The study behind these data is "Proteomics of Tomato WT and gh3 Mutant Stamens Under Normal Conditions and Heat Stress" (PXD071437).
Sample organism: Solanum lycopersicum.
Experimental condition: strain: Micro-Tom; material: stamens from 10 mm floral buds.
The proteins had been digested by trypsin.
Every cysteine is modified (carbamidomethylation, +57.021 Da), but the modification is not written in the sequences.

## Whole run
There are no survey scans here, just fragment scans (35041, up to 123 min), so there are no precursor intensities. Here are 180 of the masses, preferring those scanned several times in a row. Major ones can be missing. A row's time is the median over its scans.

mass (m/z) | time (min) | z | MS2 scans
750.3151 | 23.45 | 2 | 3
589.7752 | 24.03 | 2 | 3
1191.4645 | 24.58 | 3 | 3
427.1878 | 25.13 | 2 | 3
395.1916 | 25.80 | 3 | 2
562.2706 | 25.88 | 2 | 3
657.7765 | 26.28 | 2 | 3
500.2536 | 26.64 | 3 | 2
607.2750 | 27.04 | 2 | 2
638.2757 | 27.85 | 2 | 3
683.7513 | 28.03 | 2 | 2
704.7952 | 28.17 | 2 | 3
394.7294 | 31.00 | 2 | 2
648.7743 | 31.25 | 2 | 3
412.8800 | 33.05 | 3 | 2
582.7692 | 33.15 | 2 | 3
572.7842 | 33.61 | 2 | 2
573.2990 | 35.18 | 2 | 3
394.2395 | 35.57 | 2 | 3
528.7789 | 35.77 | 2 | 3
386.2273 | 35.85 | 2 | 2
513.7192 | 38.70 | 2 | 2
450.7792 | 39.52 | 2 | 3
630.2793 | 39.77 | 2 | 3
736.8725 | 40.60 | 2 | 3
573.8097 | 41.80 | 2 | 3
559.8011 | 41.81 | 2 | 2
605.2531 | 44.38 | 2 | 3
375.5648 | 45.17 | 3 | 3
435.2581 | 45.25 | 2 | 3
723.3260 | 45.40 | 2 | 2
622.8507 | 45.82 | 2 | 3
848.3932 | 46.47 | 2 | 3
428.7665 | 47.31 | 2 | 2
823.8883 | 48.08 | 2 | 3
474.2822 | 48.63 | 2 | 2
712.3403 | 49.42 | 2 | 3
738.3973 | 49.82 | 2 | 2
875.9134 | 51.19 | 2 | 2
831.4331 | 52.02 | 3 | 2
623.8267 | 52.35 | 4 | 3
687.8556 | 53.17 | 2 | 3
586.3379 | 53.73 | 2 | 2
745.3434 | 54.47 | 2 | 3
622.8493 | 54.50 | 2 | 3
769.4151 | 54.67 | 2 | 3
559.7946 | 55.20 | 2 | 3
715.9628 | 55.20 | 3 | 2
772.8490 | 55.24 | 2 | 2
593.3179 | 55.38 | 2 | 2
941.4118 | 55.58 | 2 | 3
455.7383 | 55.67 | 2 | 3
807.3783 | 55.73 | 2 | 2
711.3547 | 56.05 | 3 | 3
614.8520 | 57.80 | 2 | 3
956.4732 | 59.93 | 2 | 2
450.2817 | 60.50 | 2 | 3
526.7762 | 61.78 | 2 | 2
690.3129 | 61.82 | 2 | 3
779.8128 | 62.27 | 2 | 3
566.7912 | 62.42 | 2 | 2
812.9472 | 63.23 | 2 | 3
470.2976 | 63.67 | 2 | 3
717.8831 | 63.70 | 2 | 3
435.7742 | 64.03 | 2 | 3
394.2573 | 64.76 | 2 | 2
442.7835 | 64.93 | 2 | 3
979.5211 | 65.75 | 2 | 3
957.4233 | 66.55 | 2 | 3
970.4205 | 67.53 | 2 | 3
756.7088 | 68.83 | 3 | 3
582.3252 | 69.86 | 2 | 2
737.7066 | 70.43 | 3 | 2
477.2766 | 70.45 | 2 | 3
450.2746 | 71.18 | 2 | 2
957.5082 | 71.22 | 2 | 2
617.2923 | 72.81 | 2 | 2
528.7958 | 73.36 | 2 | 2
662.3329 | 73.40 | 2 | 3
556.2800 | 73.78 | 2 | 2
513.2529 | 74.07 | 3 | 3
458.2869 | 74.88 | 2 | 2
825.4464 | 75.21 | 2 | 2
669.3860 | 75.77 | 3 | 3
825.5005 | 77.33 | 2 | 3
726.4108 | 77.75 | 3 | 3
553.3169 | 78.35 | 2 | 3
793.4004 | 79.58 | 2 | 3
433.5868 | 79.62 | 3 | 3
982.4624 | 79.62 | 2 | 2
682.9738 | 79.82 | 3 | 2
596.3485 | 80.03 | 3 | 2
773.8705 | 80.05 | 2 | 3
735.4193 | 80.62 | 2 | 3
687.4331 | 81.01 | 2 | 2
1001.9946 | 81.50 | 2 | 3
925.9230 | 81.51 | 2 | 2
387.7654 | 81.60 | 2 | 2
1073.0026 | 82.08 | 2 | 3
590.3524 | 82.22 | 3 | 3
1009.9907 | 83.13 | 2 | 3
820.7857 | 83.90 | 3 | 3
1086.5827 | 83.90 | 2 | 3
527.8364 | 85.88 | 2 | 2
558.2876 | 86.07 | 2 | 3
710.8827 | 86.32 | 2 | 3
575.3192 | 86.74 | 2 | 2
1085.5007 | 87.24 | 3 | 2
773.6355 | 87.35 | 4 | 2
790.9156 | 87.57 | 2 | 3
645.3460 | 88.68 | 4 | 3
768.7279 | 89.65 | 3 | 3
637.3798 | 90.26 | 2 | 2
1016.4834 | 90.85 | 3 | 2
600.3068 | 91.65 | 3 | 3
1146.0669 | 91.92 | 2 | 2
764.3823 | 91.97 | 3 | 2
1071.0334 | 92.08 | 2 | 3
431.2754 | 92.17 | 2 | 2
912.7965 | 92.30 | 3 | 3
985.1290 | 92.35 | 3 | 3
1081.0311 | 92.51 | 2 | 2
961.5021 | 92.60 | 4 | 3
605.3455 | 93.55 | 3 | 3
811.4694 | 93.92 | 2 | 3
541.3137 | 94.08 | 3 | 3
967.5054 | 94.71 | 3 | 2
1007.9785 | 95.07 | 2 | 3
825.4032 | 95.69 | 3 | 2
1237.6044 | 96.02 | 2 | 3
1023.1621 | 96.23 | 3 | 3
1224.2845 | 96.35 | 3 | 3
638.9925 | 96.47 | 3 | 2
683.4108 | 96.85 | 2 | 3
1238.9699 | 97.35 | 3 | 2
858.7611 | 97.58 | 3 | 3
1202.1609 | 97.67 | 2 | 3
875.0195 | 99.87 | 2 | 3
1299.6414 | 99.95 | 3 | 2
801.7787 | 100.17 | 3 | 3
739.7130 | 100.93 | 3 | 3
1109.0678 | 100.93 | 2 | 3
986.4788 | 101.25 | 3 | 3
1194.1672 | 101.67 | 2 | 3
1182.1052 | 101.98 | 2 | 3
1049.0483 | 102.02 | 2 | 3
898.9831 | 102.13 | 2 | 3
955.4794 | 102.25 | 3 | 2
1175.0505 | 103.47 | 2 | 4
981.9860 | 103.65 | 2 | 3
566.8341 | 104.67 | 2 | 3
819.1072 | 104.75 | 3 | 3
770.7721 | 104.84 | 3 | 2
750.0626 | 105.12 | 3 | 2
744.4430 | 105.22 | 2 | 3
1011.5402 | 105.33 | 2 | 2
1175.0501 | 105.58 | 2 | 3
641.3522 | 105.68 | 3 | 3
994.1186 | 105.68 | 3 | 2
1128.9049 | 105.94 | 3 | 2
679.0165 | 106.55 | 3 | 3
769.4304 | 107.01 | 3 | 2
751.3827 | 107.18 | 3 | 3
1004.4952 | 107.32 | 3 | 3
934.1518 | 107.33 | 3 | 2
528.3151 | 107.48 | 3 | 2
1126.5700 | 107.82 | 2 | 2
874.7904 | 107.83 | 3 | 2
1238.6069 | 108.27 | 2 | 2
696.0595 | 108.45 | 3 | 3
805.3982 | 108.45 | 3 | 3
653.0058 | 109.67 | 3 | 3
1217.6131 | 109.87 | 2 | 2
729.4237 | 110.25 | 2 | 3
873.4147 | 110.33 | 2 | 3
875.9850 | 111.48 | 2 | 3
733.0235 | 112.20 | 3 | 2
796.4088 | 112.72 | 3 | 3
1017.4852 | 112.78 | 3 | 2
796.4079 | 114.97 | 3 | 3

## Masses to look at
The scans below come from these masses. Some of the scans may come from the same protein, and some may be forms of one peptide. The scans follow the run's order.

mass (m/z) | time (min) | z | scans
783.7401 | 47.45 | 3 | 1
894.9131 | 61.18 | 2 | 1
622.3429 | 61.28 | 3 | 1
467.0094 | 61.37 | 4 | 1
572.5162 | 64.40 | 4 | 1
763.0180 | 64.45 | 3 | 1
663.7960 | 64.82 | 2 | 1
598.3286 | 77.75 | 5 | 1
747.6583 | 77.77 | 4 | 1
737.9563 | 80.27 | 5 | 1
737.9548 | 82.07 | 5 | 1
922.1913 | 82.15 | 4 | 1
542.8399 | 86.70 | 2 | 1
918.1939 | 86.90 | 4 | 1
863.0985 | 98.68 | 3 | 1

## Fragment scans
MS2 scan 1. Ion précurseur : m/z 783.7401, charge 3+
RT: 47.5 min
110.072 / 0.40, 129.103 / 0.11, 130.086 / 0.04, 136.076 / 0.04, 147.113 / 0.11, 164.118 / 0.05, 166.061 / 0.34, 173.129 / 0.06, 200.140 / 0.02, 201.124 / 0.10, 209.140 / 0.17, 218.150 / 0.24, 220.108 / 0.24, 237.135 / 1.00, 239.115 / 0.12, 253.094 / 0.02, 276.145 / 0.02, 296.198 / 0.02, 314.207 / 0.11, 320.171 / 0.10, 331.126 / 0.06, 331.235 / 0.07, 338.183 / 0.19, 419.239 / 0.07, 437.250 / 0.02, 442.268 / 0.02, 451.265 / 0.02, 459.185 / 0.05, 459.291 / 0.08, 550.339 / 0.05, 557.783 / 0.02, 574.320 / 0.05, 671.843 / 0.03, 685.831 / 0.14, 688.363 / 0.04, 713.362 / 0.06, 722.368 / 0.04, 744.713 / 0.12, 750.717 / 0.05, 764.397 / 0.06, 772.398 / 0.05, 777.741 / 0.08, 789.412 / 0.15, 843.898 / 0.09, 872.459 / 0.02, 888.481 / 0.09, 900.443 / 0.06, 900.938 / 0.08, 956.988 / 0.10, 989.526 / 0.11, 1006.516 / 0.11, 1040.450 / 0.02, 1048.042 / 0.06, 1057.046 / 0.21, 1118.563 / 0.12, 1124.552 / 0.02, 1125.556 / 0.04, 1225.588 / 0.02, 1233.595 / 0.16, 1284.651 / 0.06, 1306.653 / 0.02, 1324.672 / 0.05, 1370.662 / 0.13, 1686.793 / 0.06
Interpretation: VHTVLISTQHDETVTNDQIAK
P(correct): 99%
Fragment matches: imm(H) at 110.072; y1-H2O at 129.103; y1-NH3 at 130.086; y1 at 147.113; y2-H2O at 200.140; y2-NH3 at 201.124; a2 at 209.140; y2 at 218.150; b2 at 237.135; internal HT at 239.115; internal HD at 253.094; y3-NH3 at 314.207; b3-H2O at 320.171; internal TND at 331.126; y3 at 331.235; b3 at 338.183; b4-H2O at 419.239; b4 at 437.250; y4-NH3 at 442.268; internal HTVL at 451.265; internal TNDQ at 459.185; y4 at 459.291; b5 at 550.339; y5 at 574.320; b12-H2O++ at 671.843; y12++ at 685.831; y6 at 688.363; b13-H2O++ at 722.368; y20+++ at 750.717; p-H2O+++ at 777.741; y7 at 789.412; y15++ at 843.898; y8 at 888.481; y16++ at 900.443; y16++ isotope at 900.938; y17++ at 956.988; y9 at 989.526; y18++ at 1006.516; y19-H2O++ at 1048.042; y19++ at 1057.046; y10 at 1118.563; y11 at 1233.595; y12 at 1370.662; y15 at 1686.793

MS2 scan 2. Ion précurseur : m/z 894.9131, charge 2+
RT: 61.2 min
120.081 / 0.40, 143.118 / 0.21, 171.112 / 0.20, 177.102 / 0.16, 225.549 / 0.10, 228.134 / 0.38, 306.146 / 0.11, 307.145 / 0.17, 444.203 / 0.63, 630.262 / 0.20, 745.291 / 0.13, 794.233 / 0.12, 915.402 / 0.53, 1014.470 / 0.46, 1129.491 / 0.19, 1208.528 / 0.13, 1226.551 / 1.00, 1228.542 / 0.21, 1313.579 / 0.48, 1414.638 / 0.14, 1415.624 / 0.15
Interpretation: GIGFTSPDVGLDADHCK
P(correct): 99%
Fragment matches: imm(F) at 120.081; a2 at 143.118; b2 at 171.112; b3 at 228.134; internal GFT at 306.146; y2 at 307.145; y3 at 444.203; y5 at 630.262; y6 at 745.291; y8 at 915.402; y9 at 1014.470; y10 at 1129.491; y11-H2O at 1208.528; y11 at 1226.551; y12 at 1313.579; y13 at 1414.638

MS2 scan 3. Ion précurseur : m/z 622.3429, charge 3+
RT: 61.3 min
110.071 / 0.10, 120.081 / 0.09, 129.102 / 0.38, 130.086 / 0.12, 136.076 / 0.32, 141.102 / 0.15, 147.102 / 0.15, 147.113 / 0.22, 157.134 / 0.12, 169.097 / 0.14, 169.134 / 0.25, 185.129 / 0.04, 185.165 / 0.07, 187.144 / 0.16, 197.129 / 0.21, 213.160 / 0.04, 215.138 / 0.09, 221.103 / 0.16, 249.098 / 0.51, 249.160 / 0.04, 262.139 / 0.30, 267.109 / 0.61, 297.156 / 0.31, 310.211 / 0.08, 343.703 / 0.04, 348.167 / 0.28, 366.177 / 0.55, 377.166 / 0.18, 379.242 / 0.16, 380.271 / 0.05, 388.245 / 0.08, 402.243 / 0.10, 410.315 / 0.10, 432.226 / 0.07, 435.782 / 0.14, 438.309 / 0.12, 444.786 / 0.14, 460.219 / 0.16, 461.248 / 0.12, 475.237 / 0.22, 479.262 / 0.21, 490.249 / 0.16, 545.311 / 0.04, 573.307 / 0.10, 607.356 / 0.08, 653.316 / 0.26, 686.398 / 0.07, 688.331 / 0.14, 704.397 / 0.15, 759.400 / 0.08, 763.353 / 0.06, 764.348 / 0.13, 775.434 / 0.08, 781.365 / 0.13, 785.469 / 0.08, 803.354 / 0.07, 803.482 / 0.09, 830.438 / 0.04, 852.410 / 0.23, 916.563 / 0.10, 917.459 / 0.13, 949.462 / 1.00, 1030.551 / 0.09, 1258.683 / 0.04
Interpretation: EHVIKPVIPAQYLDDK
P(correct): 99%
Fragment matches: imm(H) at 110.071; y1-H2O at 129.102; y1-NH3 at 130.086; imm(Y) at 136.076; internal PA-CO at 141.102; y1 at 147.113; internal PA at 169.097; internal PV-CO at 169.134; internal VI-CO at 185.165; internal PV at 197.129; internal VI at 213.160; b2-H2O at 249.098; y2 at 262.139; b2 at 267.109; internal PAQ at 297.156; internal PVI at 310.211; b6-H2O++ at 343.703; b3-H2O at 348.167; b3 at 366.177; y3 at 377.166; b7++ at 402.243; internal VIKP at 438.309; internal PAQY at 460.219; b4-H2O at 461.248; y8++ at 475.237; b4 at 479.262; y4 at 490.249; internal PAQYL at 573.307; b5 at 607.356; y5 at 653.316; b6-H2O at 686.398; internal PAQYLD at 688.331; y6-H2O at 763.353; y6-NH3 at 764.348; y6 at 781.365; b7-H2O at 785.469; b7 at 803.482; y7 at 852.410; b8 at 916.563; y8 at 949.462; y11 at 1258.683

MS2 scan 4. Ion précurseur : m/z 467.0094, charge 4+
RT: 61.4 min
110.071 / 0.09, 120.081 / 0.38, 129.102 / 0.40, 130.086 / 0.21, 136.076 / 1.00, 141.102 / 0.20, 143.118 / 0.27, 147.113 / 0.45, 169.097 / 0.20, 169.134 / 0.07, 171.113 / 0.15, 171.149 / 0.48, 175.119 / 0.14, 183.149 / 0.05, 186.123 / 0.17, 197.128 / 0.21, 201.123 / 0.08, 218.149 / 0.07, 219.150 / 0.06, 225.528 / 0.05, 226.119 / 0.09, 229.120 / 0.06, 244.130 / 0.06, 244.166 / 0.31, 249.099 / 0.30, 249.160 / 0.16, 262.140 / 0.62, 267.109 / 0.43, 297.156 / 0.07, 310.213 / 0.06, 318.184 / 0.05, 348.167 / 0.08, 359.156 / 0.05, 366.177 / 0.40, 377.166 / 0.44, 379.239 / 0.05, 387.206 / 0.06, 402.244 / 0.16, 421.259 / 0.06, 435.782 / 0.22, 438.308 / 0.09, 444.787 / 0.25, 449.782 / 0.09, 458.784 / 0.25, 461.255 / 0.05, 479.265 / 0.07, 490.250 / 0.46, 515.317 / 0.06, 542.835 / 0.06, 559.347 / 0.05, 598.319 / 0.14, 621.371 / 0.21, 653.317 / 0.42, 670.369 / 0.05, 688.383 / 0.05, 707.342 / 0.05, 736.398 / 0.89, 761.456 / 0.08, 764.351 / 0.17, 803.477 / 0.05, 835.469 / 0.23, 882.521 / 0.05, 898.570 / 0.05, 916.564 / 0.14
Same neutral mass as scan 3, in a different charge state and at about the same time. Recurring here: scan 3's b7, b7++, b8, y1, y2, y3, y4 and y5.
Interpretation: EHVIKPVIPAQYLDDK
P(correct): 99%
Fragment matches: imm(H) at 110.071; y1-H2O at 129.102; y1-NH3 at 130.086; imm(Y) at 136.076; internal PA-CO at 141.102; y1 at 147.113; internal PA at 169.097; internal PV-CO at 169.134; internal PV at 197.128; internal LD-CO at 201.123; internal LD at 229.120; y2-H2O at 244.130; b2-H2O at 249.099; y2 at 262.140; b2 at 267.109; internal PAQ at 297.156; internal PVI at 310.213; b3-H2O at 348.167; y3-H2O at 359.156; b3 at 366.177; y3 at 377.166; b7++ at 402.244; internal VIKP at 438.308; b8-H2O++ at 449.782; b8++ at 458.784; b4-H2O at 461.255; b4 at 479.265; y4 at 490.250; b10++ at 542.835; y5 at 653.317; y6-NH3 at 764.351; b7 at 803.477; b8 at 916.564

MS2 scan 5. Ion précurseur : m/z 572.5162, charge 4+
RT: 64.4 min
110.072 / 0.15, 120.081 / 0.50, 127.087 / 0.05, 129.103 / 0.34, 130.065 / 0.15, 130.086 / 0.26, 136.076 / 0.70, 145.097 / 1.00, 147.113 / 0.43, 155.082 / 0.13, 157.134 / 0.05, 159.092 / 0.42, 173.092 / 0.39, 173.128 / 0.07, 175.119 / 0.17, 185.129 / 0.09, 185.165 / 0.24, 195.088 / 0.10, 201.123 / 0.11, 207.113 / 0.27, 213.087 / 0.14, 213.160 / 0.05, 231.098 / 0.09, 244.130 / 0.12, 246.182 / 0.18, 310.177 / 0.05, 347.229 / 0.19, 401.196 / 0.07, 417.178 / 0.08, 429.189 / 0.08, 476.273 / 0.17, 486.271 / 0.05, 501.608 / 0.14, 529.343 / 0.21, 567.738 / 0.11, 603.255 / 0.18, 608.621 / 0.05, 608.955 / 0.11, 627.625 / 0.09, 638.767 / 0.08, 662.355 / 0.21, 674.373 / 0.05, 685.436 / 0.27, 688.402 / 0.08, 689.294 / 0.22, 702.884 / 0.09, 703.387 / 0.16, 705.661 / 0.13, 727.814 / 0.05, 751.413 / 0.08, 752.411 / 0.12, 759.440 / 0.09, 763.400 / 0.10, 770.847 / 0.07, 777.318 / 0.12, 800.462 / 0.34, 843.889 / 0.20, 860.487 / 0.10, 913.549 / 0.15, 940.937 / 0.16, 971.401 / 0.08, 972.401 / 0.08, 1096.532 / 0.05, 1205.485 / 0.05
Interpretation: TAAYGHFGRDDADFTWETVK
P(correct): 99%
Fragment matches: imm(H) at 110.072; imm(F) at 120.081; y1-H2O at 129.103; y1-NH3 at 130.086; imm(Y) at 136.076; a2 at 145.097; y1 at 147.113; b2-H2O at 155.082; imm(W) at 159.092; b2 at 173.092; internal TV-CO at 173.128; internal GH at 195.088; internal TV at 201.123; internal ET-H2O at 213.087; internal ET at 231.098; b3 at 244.130; y2 at 246.182; y3 at 347.229; internal TWE at 417.178; internal AYGH at 429.189; y4 at 476.273; y15+++ at 608.621; y16+++ at 627.625; y5 at 662.355; b13++ at 689.294; y18+++ at 705.661; y6 at 763.400; y14++ at 843.889; y16++ at 940.937; y9 at 1096.532

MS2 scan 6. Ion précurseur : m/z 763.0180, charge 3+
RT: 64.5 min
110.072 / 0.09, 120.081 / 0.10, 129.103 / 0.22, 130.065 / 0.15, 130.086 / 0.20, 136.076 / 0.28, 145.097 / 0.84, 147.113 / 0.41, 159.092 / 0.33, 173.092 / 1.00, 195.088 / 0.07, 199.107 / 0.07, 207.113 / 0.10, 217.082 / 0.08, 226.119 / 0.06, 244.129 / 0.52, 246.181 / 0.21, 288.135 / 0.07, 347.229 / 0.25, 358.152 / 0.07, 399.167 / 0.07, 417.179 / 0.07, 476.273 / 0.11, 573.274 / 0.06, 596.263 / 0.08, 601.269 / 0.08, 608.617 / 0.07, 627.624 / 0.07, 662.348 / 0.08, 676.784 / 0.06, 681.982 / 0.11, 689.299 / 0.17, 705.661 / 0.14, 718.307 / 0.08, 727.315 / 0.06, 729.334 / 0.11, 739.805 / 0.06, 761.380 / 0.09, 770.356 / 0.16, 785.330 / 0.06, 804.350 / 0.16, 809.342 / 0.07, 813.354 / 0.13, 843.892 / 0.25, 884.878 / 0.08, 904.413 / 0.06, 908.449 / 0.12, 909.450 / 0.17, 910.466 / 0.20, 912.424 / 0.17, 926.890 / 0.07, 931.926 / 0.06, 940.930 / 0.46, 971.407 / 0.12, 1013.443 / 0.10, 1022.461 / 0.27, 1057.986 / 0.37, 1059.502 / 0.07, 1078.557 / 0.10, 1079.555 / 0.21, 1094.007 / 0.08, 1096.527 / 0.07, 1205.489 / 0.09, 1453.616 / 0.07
The same neutral mass as scan 5, at another charge and at about the same time. Recurring here: scan 5's y2, y3, y4, y5, y9, y14++, y16++ and y18+++.
Interpretation: TAAYGHFGRDDADFTWETVK
P(correct): 99%
Fragment matches: imm(H) at 110.072; imm(F) at 120.081; y1-H2O at 129.103; y1-NH3 at 130.086; imm(Y) at 136.076; a2 at 145.097; y1 at 147.113; imm(W) at 159.092; b2 at 173.092; internal GH at 195.088; b3-H2O at 226.119; b3 at 244.129; y2 at 246.181; internal TW at 288.135; y3 at 347.229; internal YGH at 358.152; internal TWE-H2O at 399.167; internal TWE at 417.179; y4 at 476.273; a6 at 573.274; b11++ at 596.263; b6 at 601.269; y5 at 662.348; y17+++ at 681.982; b13++ at 689.299; y18+++ at 705.661; y19+++ at 729.334; y13++ at 770.356; b15-H2O++ at 804.350; b15++ at 813.354; y14++ at 843.892; y7 at 910.466; y15++ at 912.424; y16-H2O++ at 931.926; y16++ at 940.930; y17++ at 1022.461; y18++ at 1057.986; y9 at 1096.527

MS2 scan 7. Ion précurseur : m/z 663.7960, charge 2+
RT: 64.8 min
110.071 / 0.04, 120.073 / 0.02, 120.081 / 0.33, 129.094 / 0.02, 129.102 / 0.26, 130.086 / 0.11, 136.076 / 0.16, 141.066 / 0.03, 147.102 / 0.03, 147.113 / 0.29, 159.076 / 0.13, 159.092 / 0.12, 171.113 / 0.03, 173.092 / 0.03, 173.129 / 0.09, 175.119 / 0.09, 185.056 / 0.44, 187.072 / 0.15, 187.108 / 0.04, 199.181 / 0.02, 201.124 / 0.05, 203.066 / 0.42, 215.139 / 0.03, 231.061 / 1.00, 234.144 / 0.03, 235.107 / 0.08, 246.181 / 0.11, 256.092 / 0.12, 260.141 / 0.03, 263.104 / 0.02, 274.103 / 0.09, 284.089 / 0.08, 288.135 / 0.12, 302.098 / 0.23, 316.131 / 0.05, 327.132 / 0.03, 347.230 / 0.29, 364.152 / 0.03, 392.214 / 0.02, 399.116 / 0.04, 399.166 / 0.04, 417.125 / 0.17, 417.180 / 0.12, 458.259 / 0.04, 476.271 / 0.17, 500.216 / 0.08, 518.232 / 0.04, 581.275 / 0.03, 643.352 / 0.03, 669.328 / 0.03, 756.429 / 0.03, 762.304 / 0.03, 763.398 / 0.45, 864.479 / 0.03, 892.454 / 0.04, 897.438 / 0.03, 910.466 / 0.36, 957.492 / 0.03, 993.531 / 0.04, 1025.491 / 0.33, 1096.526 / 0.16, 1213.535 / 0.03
Relative to scan 6, this peptide measures about 960.45 Da lighter. Shared peaks include scan 6's y1, y2, y3, y4, y7 and y9.
Interpretation: DDADFTWETVK
P(correct): 99%
Fragment matches: imm(F) at 120.081; y1-H2O at 129.102; y1-NH3 at 130.086; y1 at 147.113; internal DA-CO at 159.076; imm(W) at 159.092; internal TV-CO at 173.129; internal DA at 187.072; internal TV at 201.124; a2 at 203.066; b2 at 231.061; internal DF-CO at 235.107; y2 at 246.181; internal TW-CO at 260.141; internal DF at 263.104; a3 at 274.103; b3-H2O at 284.089; internal TW at 288.135; b3 at 302.098; internal WE at 316.131; y3 at 347.230; internal DFT at 364.152; b4-H2O at 399.116; internal TWE-H2O at 399.166; b4 at 417.125; internal TWE at 417.180; y4-H2O at 458.259; y4 at 476.271; y6 at 763.398; y7-H2O at 892.454; y7 at 910.466; y8 at 1025.491; y9 at 1096.526

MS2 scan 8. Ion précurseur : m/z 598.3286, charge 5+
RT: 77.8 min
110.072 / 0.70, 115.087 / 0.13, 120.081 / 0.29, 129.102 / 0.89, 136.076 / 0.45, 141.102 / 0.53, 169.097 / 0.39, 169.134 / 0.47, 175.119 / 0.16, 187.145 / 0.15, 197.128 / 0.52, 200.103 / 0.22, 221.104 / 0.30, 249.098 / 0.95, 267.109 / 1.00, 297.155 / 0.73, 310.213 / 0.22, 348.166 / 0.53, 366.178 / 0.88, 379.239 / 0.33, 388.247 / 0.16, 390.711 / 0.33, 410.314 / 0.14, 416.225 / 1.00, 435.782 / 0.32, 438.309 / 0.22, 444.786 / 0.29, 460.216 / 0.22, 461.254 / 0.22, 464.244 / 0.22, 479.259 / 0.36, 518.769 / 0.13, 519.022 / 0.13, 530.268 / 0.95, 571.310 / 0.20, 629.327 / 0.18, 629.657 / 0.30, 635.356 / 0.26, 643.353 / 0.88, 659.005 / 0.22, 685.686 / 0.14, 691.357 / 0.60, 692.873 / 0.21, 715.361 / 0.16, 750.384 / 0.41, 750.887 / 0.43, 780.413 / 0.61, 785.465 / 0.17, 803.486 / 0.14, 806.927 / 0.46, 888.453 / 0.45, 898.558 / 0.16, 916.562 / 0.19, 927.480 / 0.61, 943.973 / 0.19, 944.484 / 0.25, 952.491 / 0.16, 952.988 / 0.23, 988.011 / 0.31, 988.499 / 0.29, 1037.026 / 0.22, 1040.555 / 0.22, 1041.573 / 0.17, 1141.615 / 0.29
Against scan 4, this peptide measures about 1122.60 Da heavier. Shared peaks include scan 4's b2, b3, b4, b7 and b8.
Interpretation: EHVIKPVIPAQYLDDKTIFHLNPSGR
P(correct): 99%
Fragment matches: imm(H) at 110.072; imm(F) at 120.081; imm(Y) at 136.076; internal PA-CO at 141.102; internal PA at 169.097; internal PV-CO at 169.134; y1 at 175.119; internal PV at 197.128; y4-NH3++ at 200.103; b2-H2O at 249.098; b2 at 267.109; internal PAQ at 297.155; internal PVI at 310.213; b3-H2O at 348.166; b3 at 366.178; y7++ at 390.711; y4 at 416.225; internal VIKP at 438.309; b4-H2O at 461.254; y8++ at 464.244; b4 at 479.259; y5 at 530.268; y10++ at 571.310; y11++ at 635.356; y6 at 643.353; y17+++ at 659.005; y18+++ at 691.357; y12++ at 692.873; y13++ at 750.384; y13++ isotope at 750.887; y7 at 780.413; b7-H2O at 785.465; b7 at 803.486; y14++ at 806.927; y15++ at 888.453; b8-H2O at 898.558; b8 at 916.562; y8 at 927.480; y16-NH3++ at 943.973; y16++ at 952.491; y16++ isotope at 952.988; y17++ at 988.011; y9 at 1040.555; y10 at 1141.615

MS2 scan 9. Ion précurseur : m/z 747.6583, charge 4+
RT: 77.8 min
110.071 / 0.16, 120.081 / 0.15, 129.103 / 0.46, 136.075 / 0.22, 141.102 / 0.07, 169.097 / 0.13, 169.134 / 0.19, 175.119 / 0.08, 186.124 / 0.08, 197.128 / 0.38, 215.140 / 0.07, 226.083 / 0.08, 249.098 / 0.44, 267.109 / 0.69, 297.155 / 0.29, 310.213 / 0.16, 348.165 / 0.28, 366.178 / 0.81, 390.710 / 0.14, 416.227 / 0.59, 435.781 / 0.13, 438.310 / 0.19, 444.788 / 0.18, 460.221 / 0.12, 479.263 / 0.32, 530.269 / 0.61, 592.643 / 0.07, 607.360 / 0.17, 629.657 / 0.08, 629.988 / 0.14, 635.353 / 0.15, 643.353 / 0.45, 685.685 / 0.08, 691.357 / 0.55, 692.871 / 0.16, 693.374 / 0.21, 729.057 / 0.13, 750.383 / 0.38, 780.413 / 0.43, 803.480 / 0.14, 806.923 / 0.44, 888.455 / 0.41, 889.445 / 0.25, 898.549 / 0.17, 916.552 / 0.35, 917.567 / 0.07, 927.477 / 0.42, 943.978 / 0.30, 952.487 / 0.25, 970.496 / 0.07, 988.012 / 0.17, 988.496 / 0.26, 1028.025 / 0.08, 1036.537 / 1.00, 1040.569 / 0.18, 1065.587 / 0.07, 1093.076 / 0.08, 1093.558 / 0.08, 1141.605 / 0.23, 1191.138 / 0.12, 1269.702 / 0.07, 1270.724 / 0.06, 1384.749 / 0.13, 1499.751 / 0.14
Same neutral mass as scan 8, in a different charge state and at about the same time. The peaks in common include that scan's y11++, y12++, y13++, y14++, y15++, y16++, y17++ and y18+++.
Interpretation: EHVIKPVIPAQYLDDKTIFHLNPSGR
P(correct): 99%
Fragment matches: imm(H) at 110.071; imm(F) at 120.081; imm(Y) at 136.075; internal PA-CO at 141.102; internal PA at 169.097; internal PV-CO at 169.134; y1 at 175.119; internal PV at 197.128; internal TI at 215.140; b2-H2O at 249.098; b2 at 267.109; internal PAQ at 297.155; internal PVI at 310.213; b3-H2O at 348.165; b3 at 366.178; y7++ at 390.710; y4 at 416.227; internal VIKP at 438.310; internal PAQY at 460.221; b4 at 479.263; y5 at 530.269; y15+++ at 592.643; b5 at 607.360; y11++ at 635.353; y6 at 643.353; y18+++ at 691.357; y12++ at 692.871; y12++ isotope at 693.374; y19+++ at 729.057; y13++ at 750.383; y7 at 780.413; b7 at 803.480; y14++ at 806.923; y15++ at 888.455; b8-H2O at 898.549; b8 at 916.552; y8 at 927.477; y16-NH3++ at 943.978; y16++ at 952.487; y17++ at 988.012; y18-NH3++ at 1028.025; y18++ at 1036.537; y9 at 1040.569; y19++ at 1093.076; y10 at 1141.605; y21++ at 1191.138; y11 at 1269.702; y12 at 1384.749; y13 at 1499.751

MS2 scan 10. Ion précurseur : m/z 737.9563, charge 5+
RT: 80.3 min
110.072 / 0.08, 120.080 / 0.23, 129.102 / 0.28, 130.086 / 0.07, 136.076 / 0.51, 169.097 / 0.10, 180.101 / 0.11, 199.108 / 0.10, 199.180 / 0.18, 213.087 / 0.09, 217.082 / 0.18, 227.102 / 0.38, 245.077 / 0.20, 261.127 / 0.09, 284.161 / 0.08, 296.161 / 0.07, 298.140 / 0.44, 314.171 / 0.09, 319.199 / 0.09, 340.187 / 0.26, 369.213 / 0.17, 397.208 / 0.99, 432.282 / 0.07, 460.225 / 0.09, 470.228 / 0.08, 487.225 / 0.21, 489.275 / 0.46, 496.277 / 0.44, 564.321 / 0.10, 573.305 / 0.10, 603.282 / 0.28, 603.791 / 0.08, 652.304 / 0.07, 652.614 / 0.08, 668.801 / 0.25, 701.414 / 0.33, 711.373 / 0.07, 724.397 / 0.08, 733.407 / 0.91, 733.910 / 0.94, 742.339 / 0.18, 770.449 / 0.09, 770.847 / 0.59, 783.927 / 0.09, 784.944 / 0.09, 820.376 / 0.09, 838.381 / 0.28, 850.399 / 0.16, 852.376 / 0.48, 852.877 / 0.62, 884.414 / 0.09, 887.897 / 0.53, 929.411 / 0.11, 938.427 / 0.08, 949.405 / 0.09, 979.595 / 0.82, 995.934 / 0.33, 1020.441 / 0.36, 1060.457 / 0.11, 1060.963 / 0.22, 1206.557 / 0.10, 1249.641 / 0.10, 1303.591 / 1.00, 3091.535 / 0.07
Interpretation: KPEDIGAGDQGHMFGYATDETPELM(ox)PLTHVLATK
P(correct): 90%
Fragment matches: imm(H) at 110.072; imm(F) at 120.080; y1-H2O at 129.102; y1-NH3 at 130.086; imm(Y) at 136.076; b3-H2O++ at 169.097; internal TP at 199.108; internal TD at 217.082; b4-NH3++ at 227.102; internal ED at 245.077; internal LM(ox) at 261.127; y3 at 319.199; internal PEL at 340.187; y4 at 432.282; b4 at 470.228; internal PELM(ox) at 487.225; y13+++ at 489.275; b12++ at 603.282; b13++ at 668.801; y13-CH4SO++ at 701.414; b7 at 711.373; y13-H2O++ at 724.397; y13++ at 733.407; y13++ isotope at 733.910; b14++ at 742.339; b15++ at 770.847; y14++ at 783.927; b16++ at 852.376; b16++ isotope at 852.877; b17++ at 887.897; b18-H2O++ at 929.411; b18++ at 938.427; y9 at 979.595; b19++ at 995.934; b20++ at 1060.457; b20++ isotope at 1060.963

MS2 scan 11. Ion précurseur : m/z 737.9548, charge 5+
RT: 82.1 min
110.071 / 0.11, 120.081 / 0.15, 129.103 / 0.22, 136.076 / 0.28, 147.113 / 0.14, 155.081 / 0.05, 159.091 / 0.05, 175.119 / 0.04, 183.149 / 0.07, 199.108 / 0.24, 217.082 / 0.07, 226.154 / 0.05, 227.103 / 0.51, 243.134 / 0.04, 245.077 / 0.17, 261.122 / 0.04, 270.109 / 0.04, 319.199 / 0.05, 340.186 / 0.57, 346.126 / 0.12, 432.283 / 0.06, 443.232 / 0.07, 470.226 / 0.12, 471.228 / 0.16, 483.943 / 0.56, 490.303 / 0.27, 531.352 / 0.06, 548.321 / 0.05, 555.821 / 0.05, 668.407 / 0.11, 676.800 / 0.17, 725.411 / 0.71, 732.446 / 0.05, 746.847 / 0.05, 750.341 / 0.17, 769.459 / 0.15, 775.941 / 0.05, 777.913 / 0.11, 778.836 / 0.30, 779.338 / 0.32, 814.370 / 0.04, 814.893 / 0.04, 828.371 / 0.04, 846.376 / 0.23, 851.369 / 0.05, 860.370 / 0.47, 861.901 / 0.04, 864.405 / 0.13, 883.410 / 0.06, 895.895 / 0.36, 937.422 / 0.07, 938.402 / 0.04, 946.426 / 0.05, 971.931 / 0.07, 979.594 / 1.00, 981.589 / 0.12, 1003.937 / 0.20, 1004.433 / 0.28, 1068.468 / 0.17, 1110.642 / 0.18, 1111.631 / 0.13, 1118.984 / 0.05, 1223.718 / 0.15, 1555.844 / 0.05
The same precursor as scan 10, but 2 min later. A modification may sit on another residue here, which would move the fragments between the two sites. Recurring here: that scan's b4, y3, y4 and y9.
Interpretation: KPEDIGAGDQGHM(ox)FGYATDETPELMPLTHVLATK
P(correct): 99%
Fragment matches: imm(H) at 110.071; imm(F) at 120.081; y1-H2O at 129.103; imm(Y) at 136.076; y1 at 147.113; internal TP at 199.108; internal TD at 217.082; b2 at 226.154; b4-NH3++ at 227.103; internal EL at 243.134; internal ED at 245.077; y3 at 319.199; internal PEL at 340.186; internal TDE at 346.126; y4 at 432.283; internal MPLT at 443.232; b4 at 470.226; internal PELM at 471.228; y13+++ at 483.943; y9++ at 490.303; y5 at 531.352; internal PLTHV at 548.321; y10++ at 555.821; y6 at 668.407; b13++ at 676.800; y13++ at 725.411; b14++ at 750.341; y7 at 769.459; y14++ at 775.941; b15++ at 778.836; b15++ isotope at 779.338; b16-H2O++ at 851.369; b16++ at 860.370; b9 at 883.410; b17++ at 895.895; b18-H2O++ at 937.422; b18++ at 946.426; y9 at 979.594; b19++ at 1003.937; b19++ isotope at 1004.433; b20++ at 1068.468; y10 at 1110.642; b21++ at 1118.984; y11 at 1223.718

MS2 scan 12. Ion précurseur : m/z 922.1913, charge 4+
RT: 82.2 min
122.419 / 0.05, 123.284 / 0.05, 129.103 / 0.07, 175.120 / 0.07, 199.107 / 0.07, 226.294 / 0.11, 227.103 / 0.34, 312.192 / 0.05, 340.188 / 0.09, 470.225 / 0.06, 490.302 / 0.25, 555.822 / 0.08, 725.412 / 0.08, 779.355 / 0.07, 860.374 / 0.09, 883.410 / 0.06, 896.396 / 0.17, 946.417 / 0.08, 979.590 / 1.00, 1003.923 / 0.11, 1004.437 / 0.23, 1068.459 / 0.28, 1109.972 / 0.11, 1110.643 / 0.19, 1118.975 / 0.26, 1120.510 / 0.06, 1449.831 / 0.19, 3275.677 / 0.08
Same neutral mass as scan 11, in a different charge state and at about the same time. Shared peaks include scan 11's b19++, b20++, b21++, y9, y9++, y10, y10++ and y13++.
Interpretation: KPEDIGAGDQGHM(ox)FGYATDETPELMPLTHVLATK
P(correct): 90%
Fragment matches: y1-H2O at 129.103; internal TP at 199.107; b4-NH3++ at 227.103; internal PLT at 312.192; internal PEL at 340.188; b4 at 470.225; y9++ at 490.302; y10++ at 555.822; y13++ at 725.412; b16++ at 860.374; b9 at 883.410; b18++ at 946.417; y9 at 979.590; b19++ at 1003.923; b20++ at 1068.459; b21-H2O++ at 1109.972; y10 at 1110.643; b21++ at 1118.975; y13 at 1449.831

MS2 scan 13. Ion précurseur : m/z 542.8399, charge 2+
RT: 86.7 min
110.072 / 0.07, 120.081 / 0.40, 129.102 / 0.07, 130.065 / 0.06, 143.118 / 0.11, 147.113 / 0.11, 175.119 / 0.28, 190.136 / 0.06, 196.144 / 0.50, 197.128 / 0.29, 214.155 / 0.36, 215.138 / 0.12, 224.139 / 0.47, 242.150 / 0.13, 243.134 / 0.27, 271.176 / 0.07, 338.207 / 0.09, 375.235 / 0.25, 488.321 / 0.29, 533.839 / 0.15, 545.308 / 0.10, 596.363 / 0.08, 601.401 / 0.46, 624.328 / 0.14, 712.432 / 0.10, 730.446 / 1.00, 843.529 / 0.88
Interpretation: QLIELLSIR
P(correct): 99%
Fragment matches: y1 at 175.119; a2 at 214.155; internal IE-CO at 215.138; b2-H2O at 224.139; b2 at 242.150; internal IE at 243.134; y2-NH3 at 271.176; b3-NH3 at 338.207; y3 at 375.235; y4 at 488.321; p-H2O++ at 533.839; y5 at 601.401; y6-H2O at 712.432; y6 at 730.446; y7 at 843.529

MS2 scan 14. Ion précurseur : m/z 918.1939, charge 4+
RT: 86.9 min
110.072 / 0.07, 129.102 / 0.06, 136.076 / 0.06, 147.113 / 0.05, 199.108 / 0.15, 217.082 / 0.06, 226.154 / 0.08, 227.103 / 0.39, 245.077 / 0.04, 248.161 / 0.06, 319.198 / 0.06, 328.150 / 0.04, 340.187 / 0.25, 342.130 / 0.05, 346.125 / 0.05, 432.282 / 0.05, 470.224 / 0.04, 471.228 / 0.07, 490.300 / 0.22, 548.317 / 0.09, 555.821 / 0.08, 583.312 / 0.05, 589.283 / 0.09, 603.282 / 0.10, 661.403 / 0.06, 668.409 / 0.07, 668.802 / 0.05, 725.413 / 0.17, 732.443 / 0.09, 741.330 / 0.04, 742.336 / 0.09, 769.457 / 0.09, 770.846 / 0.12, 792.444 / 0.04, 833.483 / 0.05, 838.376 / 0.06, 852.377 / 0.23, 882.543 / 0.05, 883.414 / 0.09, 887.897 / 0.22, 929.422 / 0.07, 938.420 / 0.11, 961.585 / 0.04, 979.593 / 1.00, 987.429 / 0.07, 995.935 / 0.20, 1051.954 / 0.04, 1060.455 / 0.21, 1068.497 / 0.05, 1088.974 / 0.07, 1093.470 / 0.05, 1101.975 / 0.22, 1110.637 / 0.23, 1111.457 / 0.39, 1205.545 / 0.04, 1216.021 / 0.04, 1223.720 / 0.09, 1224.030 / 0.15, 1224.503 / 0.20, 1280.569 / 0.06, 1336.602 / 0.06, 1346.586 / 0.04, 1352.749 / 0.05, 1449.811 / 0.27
Relative to scan 12, the neutral mass is about 15.99 Da lighter. Shared peaks include scan 12's b4, b9, y9, y9++, y10, y10++, y13 and y13++. Moved by the same mass, divided by the ion's charge: scan 12's b16++ to 852.377, b18++ to 938.420, b19++ to 995.935, b20++ to 1060.455.
Interpretation: KPEDIGAGDQGHMFGYATDETPELMPLTHVLATK
P(correct): 99%
Fragment matches: imm(H) at 110.072; y1-H2O at 129.102; imm(Y) at 136.076; y1 at 147.113; internal TP at 199.108; internal TD at 217.082; b2 at 226.154; b4-NH3++ at 227.103; internal ED at 245.077; y2 at 248.161; y3 at 319.198; internal ETP at 328.150; internal PEL at 340.187; internal PED at 342.130; internal TDE at 346.125; y4 at 432.282; b4 at 470.224; internal PELM at 471.228; y9++ at 490.300; internal PLTHV at 548.317; y10++ at 555.821; b5 at 583.312; b12++ at 603.282; internal PLTHVL at 661.403; y6 at 668.409; b13++ at 668.802; y13++ at 725.413; b14++ at 742.336; y7 at 769.457; b15++ at 770.846; b16++ at 852.377; y8 at 882.543; b9 at 883.414; b17++ at 887.897; b18-H2O++ at 929.422; b18++ at 938.420; y9-H2O at 961.585; y9 at 979.593; b19-NH3++ at 987.429; b19++ at 995.935; b20++ at 1060.455; b11 at 1068.497; b21-H2O++ at 1101.975; y10 at 1110.637; b12 at 1205.545; y11 at 1223.720; b23++ at 1224.030; b24++ at 1280.569; b13 at 1336.602; y12 at 1352.749; y13 at 1449.811

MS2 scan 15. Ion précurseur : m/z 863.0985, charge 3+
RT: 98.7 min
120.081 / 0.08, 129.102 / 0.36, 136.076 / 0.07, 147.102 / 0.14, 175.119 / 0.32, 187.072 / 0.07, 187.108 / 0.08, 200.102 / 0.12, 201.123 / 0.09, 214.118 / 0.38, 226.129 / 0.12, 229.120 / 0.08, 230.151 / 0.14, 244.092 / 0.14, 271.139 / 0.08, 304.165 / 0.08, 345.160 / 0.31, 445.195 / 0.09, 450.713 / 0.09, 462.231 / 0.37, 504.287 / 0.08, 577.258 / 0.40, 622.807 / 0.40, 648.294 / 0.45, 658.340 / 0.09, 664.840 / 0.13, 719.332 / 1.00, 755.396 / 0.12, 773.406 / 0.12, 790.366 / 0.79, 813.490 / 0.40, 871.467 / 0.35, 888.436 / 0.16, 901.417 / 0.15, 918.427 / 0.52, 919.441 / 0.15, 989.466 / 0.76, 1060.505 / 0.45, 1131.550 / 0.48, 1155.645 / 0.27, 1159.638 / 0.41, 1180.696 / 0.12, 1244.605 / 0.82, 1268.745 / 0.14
Interpretation: TKVETDVDLQDVLAAAQAAADSAER
P(correct): 90%
Also possible: TKVETDVDLQDLVAAAQAAADSAER 5%
Two adjacent residues could be the other way round.
Fragment matches under the best match: y1 at 175.119; internal AD at 187.072; internal AQ at 200.102; internal VE-CO at 201.123; internal AAA at 214.118; internal VE at 229.120; b2 at 230.151; internal QD at 244.092; internal AAQ at 271.139; y2 at 304.165; internal VETD at 445.195; y9-H2O++ at 450.713; y4 at 462.231; y5 at 577.258; b11++ at 622.807; y6 at 648.294; y7 at 719.332; b7-H2O at 755.396; b7 at 773.406; y8 at 790.366; b8 at 888.436; y9-NH3 at 901.417; y9 at 918.427; y10 at 989.466; y11 at 1060.505; y12 at 1131.550; b11 at 1244.605

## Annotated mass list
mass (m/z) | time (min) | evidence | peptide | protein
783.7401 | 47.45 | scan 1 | VHTVLISTQHDETVTNDQIAK | S-adenosylmethionine synthase (A0A3Q7IMD9)
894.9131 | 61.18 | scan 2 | GIGFTSPDVGLDADHCK | S-adenosylmethionine synthase (A0A3Q7IMD9)
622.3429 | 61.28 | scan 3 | EHVIKPVIPAQYLDDK | S-adenosylmethionine synthase (A0A3Q7IMD9)
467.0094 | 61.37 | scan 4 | EHVIKPVIPAQYLDDK | S-adenosylmethionine synthase (A0A3Q7IMD9)
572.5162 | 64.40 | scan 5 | TAAYGHFGRDDADFTWETVK | S-adenosylmethionine synthase (A0A3Q7IMD9)
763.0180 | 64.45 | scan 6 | TAAYGHFGRDDADFTWETVK | S-adenosylmethionine synthase (A0A3Q7IMD9)
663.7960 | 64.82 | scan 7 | DDADFTWETVK | S-adenosylmethionine synthase (A0A3Q7IMD9)
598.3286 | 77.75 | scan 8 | EHVIKPVIPAQYLDDKTIFHLNPSGR | S-adenosylmethionine synthase (A0A3Q7IMD9)
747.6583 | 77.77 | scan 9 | EHVIKPVIPAQYLDDKTIFHLNPSGR | S-adenosylmethionine synthase (A0A3Q7IMD9)
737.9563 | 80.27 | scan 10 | KPEDIGAGDQGHMFGYATDETPELM(ox)PLTHVLATK | S-adenosylmethionine synthase (A0A3Q7IMD9)
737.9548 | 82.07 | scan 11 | KPEDIGAGDQGHM(ox)FGYATDETPELMPLTHVLATK | S-adenosylmethionine synthase (A0A3Q7IMD9)
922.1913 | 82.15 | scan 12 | KPEDIGAGDQGHM(ox)FGYATDETPELMPLTHVLATK | S-adenosylmethionine synthase (A0A3Q7IMD9)
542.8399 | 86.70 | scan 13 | QLIELLSIR | IST1-like protein (A0A3Q7GZR3)
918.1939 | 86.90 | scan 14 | KPEDIGAGDQGHMFGYATDETPELMPLTHVLATK | S-adenosylmethionine synthase (A0A3Q7IMD9)
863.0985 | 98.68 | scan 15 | TKVETDVDLQDVLAAAQAAADSAER | IST1-like protein (A0A3Q7GZR3)

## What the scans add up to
- Scans 1, 2, 3, 4, 5, 6, 7, 8, 9, 10, 11, 12 and 14: 7 peptides of S-adenosylmethionine synthase (LOC101245012, A0A3Q7IMD9). These scans cover residues 75-91, 114-147, 188-208, 212-237 and 365-384 of its 390 residues.
- Scans 13 and 15: 2 peptides of IST1-like protein (LOC101268389, A0A3Q7GZR3). These scans cover residues 150-158 and 355-379 of its 528 residues.